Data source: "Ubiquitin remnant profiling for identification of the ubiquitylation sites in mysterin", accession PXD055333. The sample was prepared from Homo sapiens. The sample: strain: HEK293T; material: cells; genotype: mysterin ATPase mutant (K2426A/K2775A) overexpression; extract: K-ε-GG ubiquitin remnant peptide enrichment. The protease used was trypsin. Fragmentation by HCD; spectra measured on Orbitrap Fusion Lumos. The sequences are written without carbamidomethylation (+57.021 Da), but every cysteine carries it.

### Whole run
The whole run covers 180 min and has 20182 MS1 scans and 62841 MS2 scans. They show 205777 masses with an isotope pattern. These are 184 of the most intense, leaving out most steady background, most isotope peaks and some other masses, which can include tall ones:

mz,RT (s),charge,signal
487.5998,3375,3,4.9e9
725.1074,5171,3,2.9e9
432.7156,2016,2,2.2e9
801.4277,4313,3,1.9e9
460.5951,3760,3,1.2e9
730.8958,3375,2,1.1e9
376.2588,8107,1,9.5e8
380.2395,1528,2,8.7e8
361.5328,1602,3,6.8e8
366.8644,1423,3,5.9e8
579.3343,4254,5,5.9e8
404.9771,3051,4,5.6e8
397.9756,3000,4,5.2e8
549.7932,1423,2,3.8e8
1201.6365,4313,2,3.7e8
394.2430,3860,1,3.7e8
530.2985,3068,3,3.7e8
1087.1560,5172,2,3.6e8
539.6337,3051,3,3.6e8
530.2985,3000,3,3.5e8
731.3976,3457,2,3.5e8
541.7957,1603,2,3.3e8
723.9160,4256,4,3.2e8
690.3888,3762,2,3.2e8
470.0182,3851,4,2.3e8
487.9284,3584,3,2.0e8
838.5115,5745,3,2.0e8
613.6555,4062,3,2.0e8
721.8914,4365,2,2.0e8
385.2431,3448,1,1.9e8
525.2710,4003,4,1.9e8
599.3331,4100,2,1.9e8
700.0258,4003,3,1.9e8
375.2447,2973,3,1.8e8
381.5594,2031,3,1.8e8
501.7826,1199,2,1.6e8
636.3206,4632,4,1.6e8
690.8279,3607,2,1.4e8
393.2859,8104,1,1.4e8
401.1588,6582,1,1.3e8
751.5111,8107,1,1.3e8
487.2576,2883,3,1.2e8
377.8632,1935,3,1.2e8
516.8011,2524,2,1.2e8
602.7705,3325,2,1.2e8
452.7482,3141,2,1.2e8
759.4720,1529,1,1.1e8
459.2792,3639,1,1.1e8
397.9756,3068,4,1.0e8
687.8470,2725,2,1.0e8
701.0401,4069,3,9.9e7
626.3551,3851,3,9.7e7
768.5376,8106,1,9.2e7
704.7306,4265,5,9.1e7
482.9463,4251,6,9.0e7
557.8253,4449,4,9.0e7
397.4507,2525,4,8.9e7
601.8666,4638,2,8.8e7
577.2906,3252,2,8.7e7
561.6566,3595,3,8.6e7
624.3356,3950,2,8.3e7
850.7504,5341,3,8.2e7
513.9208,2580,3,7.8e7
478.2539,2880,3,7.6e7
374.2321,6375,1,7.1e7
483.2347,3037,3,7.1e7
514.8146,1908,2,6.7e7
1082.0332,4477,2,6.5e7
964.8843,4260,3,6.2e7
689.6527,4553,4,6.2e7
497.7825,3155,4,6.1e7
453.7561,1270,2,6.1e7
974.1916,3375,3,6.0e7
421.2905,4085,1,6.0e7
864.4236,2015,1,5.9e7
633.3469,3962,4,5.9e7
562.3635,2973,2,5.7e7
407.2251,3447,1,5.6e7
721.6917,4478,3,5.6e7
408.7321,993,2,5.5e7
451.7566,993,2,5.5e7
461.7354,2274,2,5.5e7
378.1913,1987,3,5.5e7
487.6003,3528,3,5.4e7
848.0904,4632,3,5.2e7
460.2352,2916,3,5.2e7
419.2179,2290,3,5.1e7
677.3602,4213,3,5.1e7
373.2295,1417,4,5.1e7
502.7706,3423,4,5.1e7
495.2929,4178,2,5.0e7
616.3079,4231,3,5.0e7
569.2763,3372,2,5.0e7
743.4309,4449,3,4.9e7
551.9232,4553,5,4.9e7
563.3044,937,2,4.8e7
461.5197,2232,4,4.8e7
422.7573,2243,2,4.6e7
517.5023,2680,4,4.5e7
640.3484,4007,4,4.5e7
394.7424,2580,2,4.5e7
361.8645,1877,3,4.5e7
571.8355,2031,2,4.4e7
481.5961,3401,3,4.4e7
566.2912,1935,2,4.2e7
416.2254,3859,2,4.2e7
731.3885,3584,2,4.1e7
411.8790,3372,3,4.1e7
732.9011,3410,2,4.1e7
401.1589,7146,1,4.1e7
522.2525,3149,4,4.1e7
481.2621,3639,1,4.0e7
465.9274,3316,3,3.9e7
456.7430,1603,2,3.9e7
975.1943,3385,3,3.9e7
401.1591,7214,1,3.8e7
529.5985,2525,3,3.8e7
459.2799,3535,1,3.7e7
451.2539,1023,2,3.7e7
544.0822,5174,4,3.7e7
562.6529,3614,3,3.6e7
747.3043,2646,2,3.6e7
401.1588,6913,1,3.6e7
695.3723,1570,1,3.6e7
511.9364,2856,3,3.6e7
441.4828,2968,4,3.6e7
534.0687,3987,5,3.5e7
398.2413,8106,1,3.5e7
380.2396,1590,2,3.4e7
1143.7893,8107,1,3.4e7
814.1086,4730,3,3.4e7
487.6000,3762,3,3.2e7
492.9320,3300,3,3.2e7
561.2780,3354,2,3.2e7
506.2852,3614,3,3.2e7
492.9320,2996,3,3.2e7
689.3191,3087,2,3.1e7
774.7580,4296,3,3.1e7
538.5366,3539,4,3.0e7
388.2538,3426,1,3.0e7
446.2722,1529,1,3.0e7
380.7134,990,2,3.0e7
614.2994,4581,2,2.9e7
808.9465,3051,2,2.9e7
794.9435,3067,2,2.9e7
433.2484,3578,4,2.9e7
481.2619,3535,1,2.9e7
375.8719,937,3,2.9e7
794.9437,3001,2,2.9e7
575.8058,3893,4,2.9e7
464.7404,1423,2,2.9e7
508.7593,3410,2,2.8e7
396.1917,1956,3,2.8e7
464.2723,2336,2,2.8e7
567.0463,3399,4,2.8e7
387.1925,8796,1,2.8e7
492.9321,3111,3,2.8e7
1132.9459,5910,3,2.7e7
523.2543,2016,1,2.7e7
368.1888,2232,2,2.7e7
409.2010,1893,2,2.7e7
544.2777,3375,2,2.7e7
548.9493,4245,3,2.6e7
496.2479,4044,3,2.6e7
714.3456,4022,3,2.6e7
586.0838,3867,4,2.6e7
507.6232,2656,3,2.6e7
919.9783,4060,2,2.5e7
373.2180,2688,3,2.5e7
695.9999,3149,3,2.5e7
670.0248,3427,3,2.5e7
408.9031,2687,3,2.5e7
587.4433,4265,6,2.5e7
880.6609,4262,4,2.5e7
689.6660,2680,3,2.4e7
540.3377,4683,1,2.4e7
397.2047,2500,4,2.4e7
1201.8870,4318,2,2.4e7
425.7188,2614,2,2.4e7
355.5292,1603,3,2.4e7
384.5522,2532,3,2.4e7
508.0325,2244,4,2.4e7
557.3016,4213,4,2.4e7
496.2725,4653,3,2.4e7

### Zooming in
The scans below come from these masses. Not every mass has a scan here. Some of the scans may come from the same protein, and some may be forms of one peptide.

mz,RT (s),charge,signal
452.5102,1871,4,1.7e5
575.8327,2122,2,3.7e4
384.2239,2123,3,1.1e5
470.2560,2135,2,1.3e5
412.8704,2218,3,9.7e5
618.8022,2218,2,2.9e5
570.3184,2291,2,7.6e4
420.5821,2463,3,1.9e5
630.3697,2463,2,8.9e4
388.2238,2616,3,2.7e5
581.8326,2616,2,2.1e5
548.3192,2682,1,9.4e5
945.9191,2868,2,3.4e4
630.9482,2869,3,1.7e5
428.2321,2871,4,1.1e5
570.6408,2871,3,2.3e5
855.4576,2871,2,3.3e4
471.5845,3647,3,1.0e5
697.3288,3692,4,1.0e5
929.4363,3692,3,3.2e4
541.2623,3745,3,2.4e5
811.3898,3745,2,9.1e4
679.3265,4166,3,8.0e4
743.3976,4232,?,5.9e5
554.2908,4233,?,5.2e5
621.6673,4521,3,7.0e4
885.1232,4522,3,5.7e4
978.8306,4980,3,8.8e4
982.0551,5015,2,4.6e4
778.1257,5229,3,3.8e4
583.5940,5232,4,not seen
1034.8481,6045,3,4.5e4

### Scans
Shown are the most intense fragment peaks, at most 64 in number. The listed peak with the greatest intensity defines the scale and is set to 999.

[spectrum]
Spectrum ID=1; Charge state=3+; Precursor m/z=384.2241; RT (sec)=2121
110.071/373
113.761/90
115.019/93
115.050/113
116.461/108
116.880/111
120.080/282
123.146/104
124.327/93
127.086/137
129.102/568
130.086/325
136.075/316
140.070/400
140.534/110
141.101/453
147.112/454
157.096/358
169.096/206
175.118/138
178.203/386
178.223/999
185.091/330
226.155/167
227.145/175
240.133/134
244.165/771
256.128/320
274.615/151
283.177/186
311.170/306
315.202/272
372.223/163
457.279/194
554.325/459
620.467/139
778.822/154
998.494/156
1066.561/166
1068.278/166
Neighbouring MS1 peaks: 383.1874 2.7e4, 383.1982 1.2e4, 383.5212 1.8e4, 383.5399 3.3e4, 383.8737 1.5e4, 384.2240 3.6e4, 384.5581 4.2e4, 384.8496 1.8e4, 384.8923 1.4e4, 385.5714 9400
Putative IDs:
1) SPAVK(+114.04)PAAAPK, probability 0.99
From: Nucleolar and coiled-body phosphoprotein 1 (NOLC1, Q14978)
Matched peaks:
129.102,y1-H2O
130.086,y1-NH3
147.112,y1
157.096,a2
185.091,b2
226.155,y2-H2O
240.133,int(PAA)
244.165,y2
256.128,b3
311.170,int(PAAA)
315.202,y3
457.279,y5
554.325,y6

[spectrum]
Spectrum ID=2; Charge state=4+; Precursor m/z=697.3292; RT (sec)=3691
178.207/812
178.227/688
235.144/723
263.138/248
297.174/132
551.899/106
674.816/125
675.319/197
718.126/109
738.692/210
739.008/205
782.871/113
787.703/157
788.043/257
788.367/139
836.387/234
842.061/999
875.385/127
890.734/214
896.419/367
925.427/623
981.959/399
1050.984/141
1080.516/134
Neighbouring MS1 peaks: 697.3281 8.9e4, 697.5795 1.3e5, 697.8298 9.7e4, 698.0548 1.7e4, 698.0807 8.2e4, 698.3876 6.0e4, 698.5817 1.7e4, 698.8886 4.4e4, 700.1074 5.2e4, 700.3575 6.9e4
Putative IDs:
1) VYYFNHITNASQWERPSGNSSSGGK, probability 0.90
From: Peptidyl-prolyl cis-trans isomerase NIMA-interacting 1 (PIN1, Q13526)
Matched peaks:
235.144,a2
263.138,b2
674.816,y13++
675.319,y8-H2O
738.692,y21+++
787.703,y22+++
788.043,y22+++ isotope
842.061,y23+++
896.419,y24+++
925.427,y18++
981.959,y19++

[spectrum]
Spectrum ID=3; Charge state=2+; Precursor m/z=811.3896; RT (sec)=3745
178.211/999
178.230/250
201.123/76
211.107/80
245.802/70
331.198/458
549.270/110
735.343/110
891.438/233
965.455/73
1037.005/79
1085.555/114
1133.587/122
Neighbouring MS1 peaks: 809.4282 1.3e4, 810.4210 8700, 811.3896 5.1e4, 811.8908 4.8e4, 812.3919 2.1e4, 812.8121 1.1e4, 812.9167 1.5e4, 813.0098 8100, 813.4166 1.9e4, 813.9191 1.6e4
Putative IDs:
1) EVEMK(+114.04)GVWSMPSK, probability 0.90
From: Palmitoyl-protein thioesterase ABHD10, mitochondrial (ABHD10, Q9NUJ1)
Matched peaks:
201.123,a2
211.107,b2-H2O
331.198,y3
549.270,y5
735.343,y6
891.438,y8

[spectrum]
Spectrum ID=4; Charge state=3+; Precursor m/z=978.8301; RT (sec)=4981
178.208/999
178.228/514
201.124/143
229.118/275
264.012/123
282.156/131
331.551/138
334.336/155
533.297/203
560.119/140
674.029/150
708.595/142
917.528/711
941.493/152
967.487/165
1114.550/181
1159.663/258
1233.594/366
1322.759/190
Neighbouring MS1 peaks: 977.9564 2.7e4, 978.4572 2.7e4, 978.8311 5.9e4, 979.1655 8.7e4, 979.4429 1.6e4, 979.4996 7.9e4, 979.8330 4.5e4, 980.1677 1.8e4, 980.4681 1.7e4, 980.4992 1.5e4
Putative IDs:
1) EVIKPYDWTYTTDYK(+114.04)GTLLGESLK, probability 0.60
From: TIP41-like protein (TIPRL, O75663), if the peptide is right
Matched peaks:
201.124,a2
229.118,b2
533.297,y5
917.528,y9
1114.550,b9-H2O
1159.663,y10

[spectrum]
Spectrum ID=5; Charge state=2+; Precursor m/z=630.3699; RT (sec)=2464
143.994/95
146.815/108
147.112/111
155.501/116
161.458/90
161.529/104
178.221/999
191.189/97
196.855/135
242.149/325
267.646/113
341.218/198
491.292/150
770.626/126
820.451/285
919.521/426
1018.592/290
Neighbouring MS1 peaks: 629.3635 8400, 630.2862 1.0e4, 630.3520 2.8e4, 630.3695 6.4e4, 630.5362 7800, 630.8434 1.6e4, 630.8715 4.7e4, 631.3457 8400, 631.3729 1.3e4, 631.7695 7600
Putative IDs:
1) AAVVVSK(+114.04)SGSLK, probability 0.90
From: Nucleolar and coiled-body phosphoprotein 1 (NOLC1, Q14978)
Matched peaks:
147.112,y1
242.149,b3
341.218,b4
820.451,y7
919.521,y8
1018.592,y9

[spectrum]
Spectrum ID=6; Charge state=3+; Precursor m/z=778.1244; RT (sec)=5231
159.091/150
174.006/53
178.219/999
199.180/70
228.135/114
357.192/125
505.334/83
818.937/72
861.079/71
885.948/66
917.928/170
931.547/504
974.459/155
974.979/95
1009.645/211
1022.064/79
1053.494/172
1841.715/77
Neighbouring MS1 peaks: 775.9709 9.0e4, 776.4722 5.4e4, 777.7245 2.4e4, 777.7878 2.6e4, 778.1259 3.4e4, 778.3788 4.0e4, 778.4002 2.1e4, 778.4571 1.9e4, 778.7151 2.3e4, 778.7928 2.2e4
Putative IDs:
1) GIWIPDGENVKIPVAIK(+114.04)VLR as its M+1 isotope, probability 0.60
From: Receptor tyrosine-protein kinase erbB-2 (ERBB2, P04626), if the peptide is right
Matched peaks:
159.091,immonium W
357.192,b3
505.334,y8++
931.547,y16++
1009.645,y8

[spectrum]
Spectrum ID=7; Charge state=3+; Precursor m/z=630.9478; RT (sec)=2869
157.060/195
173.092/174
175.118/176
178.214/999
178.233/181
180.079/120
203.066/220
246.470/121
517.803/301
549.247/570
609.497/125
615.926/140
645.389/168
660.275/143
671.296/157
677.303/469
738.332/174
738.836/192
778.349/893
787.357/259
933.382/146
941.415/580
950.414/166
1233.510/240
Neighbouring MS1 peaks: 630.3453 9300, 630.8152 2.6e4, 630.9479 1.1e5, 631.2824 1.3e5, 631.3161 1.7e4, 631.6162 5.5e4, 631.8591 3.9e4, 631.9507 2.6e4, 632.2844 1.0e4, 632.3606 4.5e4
Putative IDs:
1) SDVNK(+114.04)EYYTQNMER, probability 0.99
From: Pre-mRNA-splicing factor RBM22 (RBM22, Q9NW64)
Matched peaks:
175.118,y1
203.066,b2
549.247,y4
660.275,y5-NH3
677.303,y5
738.332,y10++
738.836,y10++ isotope
778.349,y6
787.357,b6
941.415,y7
950.414,b7
1233.510,y9

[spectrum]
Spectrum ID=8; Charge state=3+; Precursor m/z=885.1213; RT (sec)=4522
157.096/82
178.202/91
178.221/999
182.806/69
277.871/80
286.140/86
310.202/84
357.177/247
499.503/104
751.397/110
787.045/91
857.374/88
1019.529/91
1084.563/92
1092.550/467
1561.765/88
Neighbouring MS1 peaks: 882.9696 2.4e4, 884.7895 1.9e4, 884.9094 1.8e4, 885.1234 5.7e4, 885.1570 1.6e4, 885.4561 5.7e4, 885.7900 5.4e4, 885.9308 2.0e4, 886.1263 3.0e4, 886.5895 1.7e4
Putative IDs:
1) GVEAIPEGSHIK(+114.04)DNEQALYELVK, probability 0.55
From: Mesoderm induction early response protein 1 (MIER1, Q8N108), if the peptide is right
Matched peaks:
157.096,b2
286.140,b3
357.177,b4
1092.550,y18++
1561.765,b14

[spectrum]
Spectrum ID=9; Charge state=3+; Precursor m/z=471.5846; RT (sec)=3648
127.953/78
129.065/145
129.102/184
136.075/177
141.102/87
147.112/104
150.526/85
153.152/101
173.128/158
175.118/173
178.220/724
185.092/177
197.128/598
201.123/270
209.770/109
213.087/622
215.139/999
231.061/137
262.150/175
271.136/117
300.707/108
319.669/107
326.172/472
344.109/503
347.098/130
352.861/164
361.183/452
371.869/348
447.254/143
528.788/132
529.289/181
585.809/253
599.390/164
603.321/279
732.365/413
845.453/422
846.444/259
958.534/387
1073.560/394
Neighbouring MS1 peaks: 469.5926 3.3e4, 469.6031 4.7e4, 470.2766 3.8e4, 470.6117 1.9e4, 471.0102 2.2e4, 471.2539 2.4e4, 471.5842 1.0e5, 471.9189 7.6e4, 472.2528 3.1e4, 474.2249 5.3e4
Putative IDs:
1) EIPDLLEK(+114.04)GER, probability 0.99
From: Receptor tyrosine-protein kinase erbB-2 (ERBB2, P04626) (or a close relative)
Matched peaks:
175.118,y1
215.139,a2
326.172,int(IPD)
361.183,y3
585.809,y9++
603.321,y4
732.365,y5
845.453,y6
958.534,y7
1073.560,y8

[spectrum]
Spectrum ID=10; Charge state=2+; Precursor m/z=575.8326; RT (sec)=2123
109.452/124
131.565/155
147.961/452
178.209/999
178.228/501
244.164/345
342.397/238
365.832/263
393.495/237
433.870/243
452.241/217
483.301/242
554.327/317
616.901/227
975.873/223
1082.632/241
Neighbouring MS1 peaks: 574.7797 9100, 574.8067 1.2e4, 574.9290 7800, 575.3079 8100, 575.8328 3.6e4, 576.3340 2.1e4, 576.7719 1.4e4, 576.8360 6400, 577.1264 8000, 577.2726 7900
Putative IDs:
1) SPAVK(+114.04)PAAAPK, probability 0.60
From: Nucleolar and coiled-body phosphoprotein 1 (NOLC1, Q14978), if the peptide is right
Matched peaks:
244.164,y2
554.327,y6

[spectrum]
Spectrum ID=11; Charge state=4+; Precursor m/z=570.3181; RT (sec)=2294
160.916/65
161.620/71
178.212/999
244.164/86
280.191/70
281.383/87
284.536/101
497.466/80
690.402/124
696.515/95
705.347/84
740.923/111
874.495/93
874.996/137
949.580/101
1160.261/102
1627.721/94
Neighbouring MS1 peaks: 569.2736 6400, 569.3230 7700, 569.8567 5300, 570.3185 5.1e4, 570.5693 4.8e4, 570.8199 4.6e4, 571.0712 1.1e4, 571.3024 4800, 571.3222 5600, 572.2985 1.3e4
Putative IDs:
1) NSSNKPAVTTK(+114.04)SPAVKPAAAPK, probability 0.55
From: Nucleolar and coiled-body phosphoprotein 1 (NOLC1, Q14978), if the peptide is right
Matched peaks:
244.164,y2
690.402,y13++
705.347,b13-NH3++
740.923,y14++
874.495,y17++
874.996,y17++ isotope
949.580,y10

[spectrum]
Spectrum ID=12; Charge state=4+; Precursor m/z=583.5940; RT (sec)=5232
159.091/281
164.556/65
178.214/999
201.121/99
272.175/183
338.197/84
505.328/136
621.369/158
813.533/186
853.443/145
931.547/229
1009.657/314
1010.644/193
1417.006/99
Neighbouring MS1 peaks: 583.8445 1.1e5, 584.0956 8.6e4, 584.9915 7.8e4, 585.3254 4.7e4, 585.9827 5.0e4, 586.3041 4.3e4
Putative IDs:
1) GIWIPDGENVKIPVAIK(+114.04)VLR, probability 0.60
From: Receptor tyrosine-protein kinase erbB-2 (ERBB2, P04626), if the peptide is right
Matched peaks:
159.091,immonium W
505.328,y8++
621.369,y16+++
813.533,y6
931.547,y16++
1009.657,y8

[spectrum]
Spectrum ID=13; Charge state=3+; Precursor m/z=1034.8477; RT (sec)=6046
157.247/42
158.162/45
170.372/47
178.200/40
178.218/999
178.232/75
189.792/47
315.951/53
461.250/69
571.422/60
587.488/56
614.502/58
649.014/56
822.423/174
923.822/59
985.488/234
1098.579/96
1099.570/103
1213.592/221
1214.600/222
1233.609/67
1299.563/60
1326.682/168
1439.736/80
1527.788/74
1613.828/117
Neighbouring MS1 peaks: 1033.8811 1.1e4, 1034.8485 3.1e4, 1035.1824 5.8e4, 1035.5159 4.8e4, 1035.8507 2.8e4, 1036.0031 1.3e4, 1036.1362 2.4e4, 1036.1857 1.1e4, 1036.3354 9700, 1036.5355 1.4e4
Putative IDs:
1) FAK(+114.04)ATGATQQDANASSLLDIYSFWLNR, probability 0.90
From: a variant or close relative of Nucleolar and coiled-body phosphoprotein 1 (NOLC1, Q14978)
Matched peaks:
461.250,b3
822.423,y6
985.488,y7
1098.579,y8
1213.592,y9
1214.600,y9 isotope
1326.682,y10
1613.828,y13

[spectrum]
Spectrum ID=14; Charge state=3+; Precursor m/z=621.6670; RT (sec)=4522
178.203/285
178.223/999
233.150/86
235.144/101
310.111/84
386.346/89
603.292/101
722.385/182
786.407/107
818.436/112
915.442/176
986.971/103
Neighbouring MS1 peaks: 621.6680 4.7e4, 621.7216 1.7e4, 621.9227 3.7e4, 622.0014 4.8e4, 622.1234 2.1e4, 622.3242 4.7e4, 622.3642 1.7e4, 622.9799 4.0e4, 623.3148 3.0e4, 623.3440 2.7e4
Putative IDs:
1) TK(+114.04)EEALELINGYIQK, probability 0.60
From: Peptidyl-prolyl cis-trans isomerase NIMA-interacting 1 (PIN1, Q13526), if the peptide is right
Matched peaks:
722.385,y6
786.407,b6
818.436,y7-NH3
915.442,b7

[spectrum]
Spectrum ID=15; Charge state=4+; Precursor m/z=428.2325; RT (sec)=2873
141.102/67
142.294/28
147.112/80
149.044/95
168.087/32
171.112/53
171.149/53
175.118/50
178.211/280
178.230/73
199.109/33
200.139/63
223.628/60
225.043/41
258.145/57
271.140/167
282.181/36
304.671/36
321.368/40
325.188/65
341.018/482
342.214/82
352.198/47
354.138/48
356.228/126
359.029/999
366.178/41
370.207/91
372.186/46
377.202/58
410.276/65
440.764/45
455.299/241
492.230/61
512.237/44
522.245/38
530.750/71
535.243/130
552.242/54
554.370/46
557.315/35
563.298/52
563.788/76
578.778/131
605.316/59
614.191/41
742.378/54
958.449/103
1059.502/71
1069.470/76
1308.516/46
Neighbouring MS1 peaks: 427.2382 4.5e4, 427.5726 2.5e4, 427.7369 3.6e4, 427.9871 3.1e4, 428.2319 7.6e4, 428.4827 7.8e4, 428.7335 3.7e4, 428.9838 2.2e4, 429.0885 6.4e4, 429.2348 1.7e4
Putative IDs:
1) LK(+114.04)VVPTTDHIDTEK, probability 0.99
From: TIP41-like protein (TIPRL, O75663)
Matched peaks:
147.112,y1
258.145,y2-H2O
354.138,int(TDH)
356.228,b2
366.178,int(DHI)
377.202,y3
455.299,b3
492.230,y4
552.242,int(PTTDH)
554.370,b4
578.778,y10++
605.316,y5
742.378,y6
958.449,y8
1059.502,y9

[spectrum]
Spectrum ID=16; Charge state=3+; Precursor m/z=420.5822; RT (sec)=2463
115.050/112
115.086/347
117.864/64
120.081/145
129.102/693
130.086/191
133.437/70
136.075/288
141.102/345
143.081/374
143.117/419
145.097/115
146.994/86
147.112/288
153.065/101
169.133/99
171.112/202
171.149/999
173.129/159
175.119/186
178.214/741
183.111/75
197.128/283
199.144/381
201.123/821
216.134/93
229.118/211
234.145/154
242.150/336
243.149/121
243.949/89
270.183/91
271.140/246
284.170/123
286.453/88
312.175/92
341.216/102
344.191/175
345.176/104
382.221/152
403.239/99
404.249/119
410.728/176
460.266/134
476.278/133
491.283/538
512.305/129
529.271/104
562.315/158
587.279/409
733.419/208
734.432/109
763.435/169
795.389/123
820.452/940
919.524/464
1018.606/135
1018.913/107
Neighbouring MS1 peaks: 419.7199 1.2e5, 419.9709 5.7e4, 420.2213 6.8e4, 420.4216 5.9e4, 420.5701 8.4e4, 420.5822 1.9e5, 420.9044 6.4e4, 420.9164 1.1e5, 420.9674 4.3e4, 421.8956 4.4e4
Same neutral mass as scan 5, in a different charge state and at about the same time. Shared peaks include scan 5's b3, b4, y1, y7 and y8.
Putative IDs:
1) AAVVVSK(+114.04)SGSLK, probability 0.98
From: Nucleolar and coiled-body phosphoprotein 1 (NOLC1, Q14978)
Matched peaks:
115.086,a2
129.102,y1-H2O
130.086,y1-NH3
143.081,b2
147.112,y1
242.150,b3
270.183,int(AVV)
341.216,b4
345.176,int(SGSL)
404.249,y4
410.728,y7++
460.266,y8++
491.283,y5
733.419,y6
820.452,y7
919.524,y8

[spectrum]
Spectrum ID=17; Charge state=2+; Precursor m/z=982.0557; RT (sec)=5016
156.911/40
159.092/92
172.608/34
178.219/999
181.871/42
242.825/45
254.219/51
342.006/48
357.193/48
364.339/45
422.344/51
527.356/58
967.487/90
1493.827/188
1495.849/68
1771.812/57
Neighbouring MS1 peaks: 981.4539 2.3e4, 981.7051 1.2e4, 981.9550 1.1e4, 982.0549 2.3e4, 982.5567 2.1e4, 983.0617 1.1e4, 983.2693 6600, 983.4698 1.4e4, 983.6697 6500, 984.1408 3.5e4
Putative IDs:
1) GIWIPDGENVK(+114.04)IPVAIK, probability 0.55
From: Receptor tyrosine-protein kinase erbB-2 (ERBB2, P04626), if the peptide is right
Matched peaks:
159.092,immonium W
357.193,b3
527.356,y5
1493.827,y13

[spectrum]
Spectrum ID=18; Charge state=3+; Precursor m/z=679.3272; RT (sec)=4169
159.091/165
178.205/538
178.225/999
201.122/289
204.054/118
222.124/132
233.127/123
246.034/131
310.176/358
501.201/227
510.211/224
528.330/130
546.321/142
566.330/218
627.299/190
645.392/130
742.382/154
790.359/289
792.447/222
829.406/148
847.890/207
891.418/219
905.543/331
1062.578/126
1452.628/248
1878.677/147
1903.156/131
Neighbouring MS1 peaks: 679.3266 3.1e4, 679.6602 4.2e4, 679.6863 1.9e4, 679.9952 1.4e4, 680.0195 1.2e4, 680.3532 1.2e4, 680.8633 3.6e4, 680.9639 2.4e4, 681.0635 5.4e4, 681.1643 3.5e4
Putative IDs:
1) EVIK(+114.04)PYDWTYTTDYK, probability 0.90
From: TIP41-like protein (TIPRL, O75663)
Matched peaks:
159.091,immonium W
201.122,a2
310.176,y2
566.330,b4-H2O
627.299,y5
790.359,y6
847.890,y12++
891.418,y7
1452.628,y11

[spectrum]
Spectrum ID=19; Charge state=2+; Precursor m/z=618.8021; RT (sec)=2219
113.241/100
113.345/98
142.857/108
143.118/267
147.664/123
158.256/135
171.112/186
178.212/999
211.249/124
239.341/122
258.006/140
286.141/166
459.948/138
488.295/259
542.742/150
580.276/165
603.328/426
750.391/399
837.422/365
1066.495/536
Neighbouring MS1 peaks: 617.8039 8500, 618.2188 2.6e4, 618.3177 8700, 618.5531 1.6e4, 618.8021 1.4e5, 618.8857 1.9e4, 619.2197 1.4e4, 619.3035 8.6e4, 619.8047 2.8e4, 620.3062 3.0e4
Putative IDs:
1) VADNSFDAK(+114.04)R, probability 0.99
From: Nucleolar and coiled-body phosphoprotein 1 (NOLC1, Q14978)
Matched peaks:
143.118,a2
171.112,b2
286.141,b3
488.295,y3
603.328,y4
750.391,y5
837.422,y6
1066.495,y8

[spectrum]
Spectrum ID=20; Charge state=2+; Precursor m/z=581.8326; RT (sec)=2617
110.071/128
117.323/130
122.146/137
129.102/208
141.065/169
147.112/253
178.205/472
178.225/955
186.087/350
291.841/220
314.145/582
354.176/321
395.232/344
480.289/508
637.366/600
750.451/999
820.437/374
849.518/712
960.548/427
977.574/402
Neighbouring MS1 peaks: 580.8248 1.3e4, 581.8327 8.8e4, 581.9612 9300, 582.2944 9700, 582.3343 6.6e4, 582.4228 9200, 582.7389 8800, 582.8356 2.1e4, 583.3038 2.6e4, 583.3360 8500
Putative IDs:
1) ANQVLK(+114.04)FTK, probability 0.99
From: Nucleolar and coiled-body phosphoprotein 1 (NOLC1, Q14978)
Matched peaks:
129.102,y1-H2O
147.112,y1
186.087,b2
314.145,b3
395.232,y3
480.289,y7-H2O++
637.366,y4
750.451,y5
849.518,y6
960.548,y7-NH3
977.574,y7

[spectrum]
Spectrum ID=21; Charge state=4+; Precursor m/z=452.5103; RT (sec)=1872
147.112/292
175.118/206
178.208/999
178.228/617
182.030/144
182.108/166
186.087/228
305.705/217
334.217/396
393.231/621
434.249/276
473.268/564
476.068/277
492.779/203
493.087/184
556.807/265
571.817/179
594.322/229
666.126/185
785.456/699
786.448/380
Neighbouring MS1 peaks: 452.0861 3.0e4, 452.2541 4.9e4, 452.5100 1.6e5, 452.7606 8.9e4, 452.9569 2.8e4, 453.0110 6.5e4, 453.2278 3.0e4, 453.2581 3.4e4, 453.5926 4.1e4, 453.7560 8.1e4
Putative IDs:
1) K(+114.04)PQKVAGGAAPSKPASAK, probability 0.55
2) KPQK(+114.04)VAGGAAPSKPASAK, probability 0.35
From: Nucleolar and coiled-body phosphoprotein 1 (NOLC1, Q14978)
Matched peaks (best match):
147.112,y1
186.087,int(AGG)
393.231,y8++
473.268,y5
492.779,y11++
556.807,y13++
785.456,y8
786.448,b16-H2O++

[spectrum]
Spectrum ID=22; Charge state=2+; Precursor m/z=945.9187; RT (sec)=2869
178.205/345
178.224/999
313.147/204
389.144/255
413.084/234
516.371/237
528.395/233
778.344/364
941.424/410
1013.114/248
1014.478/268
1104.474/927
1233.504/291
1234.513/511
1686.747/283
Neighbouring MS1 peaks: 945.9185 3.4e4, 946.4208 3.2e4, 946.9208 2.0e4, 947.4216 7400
Same neutral mass as scan 7, in a different charge state and at about the same time. Recurring here: scan 7's y6, y7 and y9.
Putative IDs:
1) SDVNK(+114.04)EYYTQNMER, probability 0.90
From: Pre-mRNA-splicing factor RBM22 (RBM22, Q9NW64)
Matched peaks:
778.344,y6
941.424,y7
1104.474,y8
1233.504,y9

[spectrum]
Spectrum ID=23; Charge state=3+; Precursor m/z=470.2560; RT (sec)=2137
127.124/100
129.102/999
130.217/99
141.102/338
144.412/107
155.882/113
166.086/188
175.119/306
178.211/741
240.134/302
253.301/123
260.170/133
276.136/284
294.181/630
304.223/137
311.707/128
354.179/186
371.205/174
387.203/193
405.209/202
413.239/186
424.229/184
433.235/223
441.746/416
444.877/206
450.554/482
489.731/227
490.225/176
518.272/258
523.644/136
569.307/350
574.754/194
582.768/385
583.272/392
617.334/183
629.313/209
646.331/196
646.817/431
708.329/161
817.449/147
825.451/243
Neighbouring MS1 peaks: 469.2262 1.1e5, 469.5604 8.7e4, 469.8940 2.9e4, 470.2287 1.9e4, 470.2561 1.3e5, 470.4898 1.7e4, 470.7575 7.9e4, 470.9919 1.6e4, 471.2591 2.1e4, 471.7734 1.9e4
Putative IDs: unknown

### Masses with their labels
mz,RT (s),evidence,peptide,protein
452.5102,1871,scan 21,K(+114.04)PQKVAGGAAPSKPASAK (site uncertain),NOLC1
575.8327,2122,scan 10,SPAVK(+114.04)PAAAPK (uncertain),"NOLC1, if the peptide is right"
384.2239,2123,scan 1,SPAVK(+114.04)PAAAPK,NOLC1
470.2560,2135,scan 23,unassigned,-
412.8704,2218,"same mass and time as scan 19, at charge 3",VADNSFDAK(+114.04)R,NOLC1
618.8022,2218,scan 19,VADNSFDAK(+114.04)R,NOLC1
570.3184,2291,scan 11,NSSNKPAVTTK(+114.04)SPAVKPAAAPK (uncertain),"NOLC1, if the peptide is right"
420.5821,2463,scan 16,AAVVVSK(+114.04)SGSLK,NOLC1
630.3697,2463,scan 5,AAVVVSK(+114.04)SGSLK,NOLC1
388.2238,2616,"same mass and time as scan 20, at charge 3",ANQVLK(+114.04)FTK,NOLC1
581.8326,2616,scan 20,ANQVLK(+114.04)FTK,NOLC1
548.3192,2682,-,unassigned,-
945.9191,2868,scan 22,SDVNK(+114.04)EYYTQNMER,RBM22
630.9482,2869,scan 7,SDVNK(+114.04)EYYTQNMER,RBM22
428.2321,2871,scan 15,LK(+114.04)VVPTTDHIDTEK,TIPRL
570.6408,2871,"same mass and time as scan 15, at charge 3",LK(+114.04)VVPTTDHIDTEK,TIPRL
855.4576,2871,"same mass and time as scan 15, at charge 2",LK(+114.04)VVPTTDHIDTEK,TIPRL
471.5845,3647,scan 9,EIPDLLEK(+114.04)GER,ERBB2 (or a close relative)
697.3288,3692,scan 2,VYYFNHITNASQWERPSGNSSSGGK,PIN1
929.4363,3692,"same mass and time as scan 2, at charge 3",VYYFNHITNASQWERPSGNSSSGGK,PIN1
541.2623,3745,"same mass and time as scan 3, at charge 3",EVEMK(+114.04)GVWSMPSK,ABHD10
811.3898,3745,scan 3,EVEMK(+114.04)GVWSMPSK,ABHD10
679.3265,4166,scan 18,EVIK(+114.04)PYDWTYTTDYK,TIPRL
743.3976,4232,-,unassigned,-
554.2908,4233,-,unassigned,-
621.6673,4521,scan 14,TK(+114.04)EEALELINGYIQK (uncertain),"PIN1, if the peptide is right"
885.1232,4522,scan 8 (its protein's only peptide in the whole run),GVEAIPEGSHIK(+114.04)DNEQALYELVK (uncertain),"MIER1, if the peptide is right (rests on one peptide)"
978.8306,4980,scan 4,EVIKPYDWTYTTDYK(+114.04)GTLLGESLK (uncertain),"TIPRL, if the peptide is right"
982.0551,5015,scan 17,GIWIPDGENVK(+114.04)IPVAIK (uncertain),"ERBB2, if the peptide is right"
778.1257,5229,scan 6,GIWIPDGENVKIPVAIK(+114.04)VLR as its M+1 isotope (uncertain),"ERBB2, if the peptide is right"
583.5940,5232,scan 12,GIWIPDGENVKIPVAIK(+114.04)VLR (uncertain),"ERBB2, if the peptide is right"
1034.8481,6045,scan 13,FAK(+114.04)ATGATQQDANASSLLDIYSFWLNR,a variant or close relative of NOLC1

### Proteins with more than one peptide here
- Scans 1, 5, 13, 16, 19, 20 and 21: 6 peptides of Nucleolar and coiled-body phosphoprotein 1 (NOLC1, Q14978) or of its close relatives. Scans 10 and 11 may belong here too.
- Scans 15 and 18: 2 peptides of TIP41-like protein (TIPRL, O75663). These scans cover residues 103-117 and 127-140 of its 272 residues. Scan 4 may belong here too.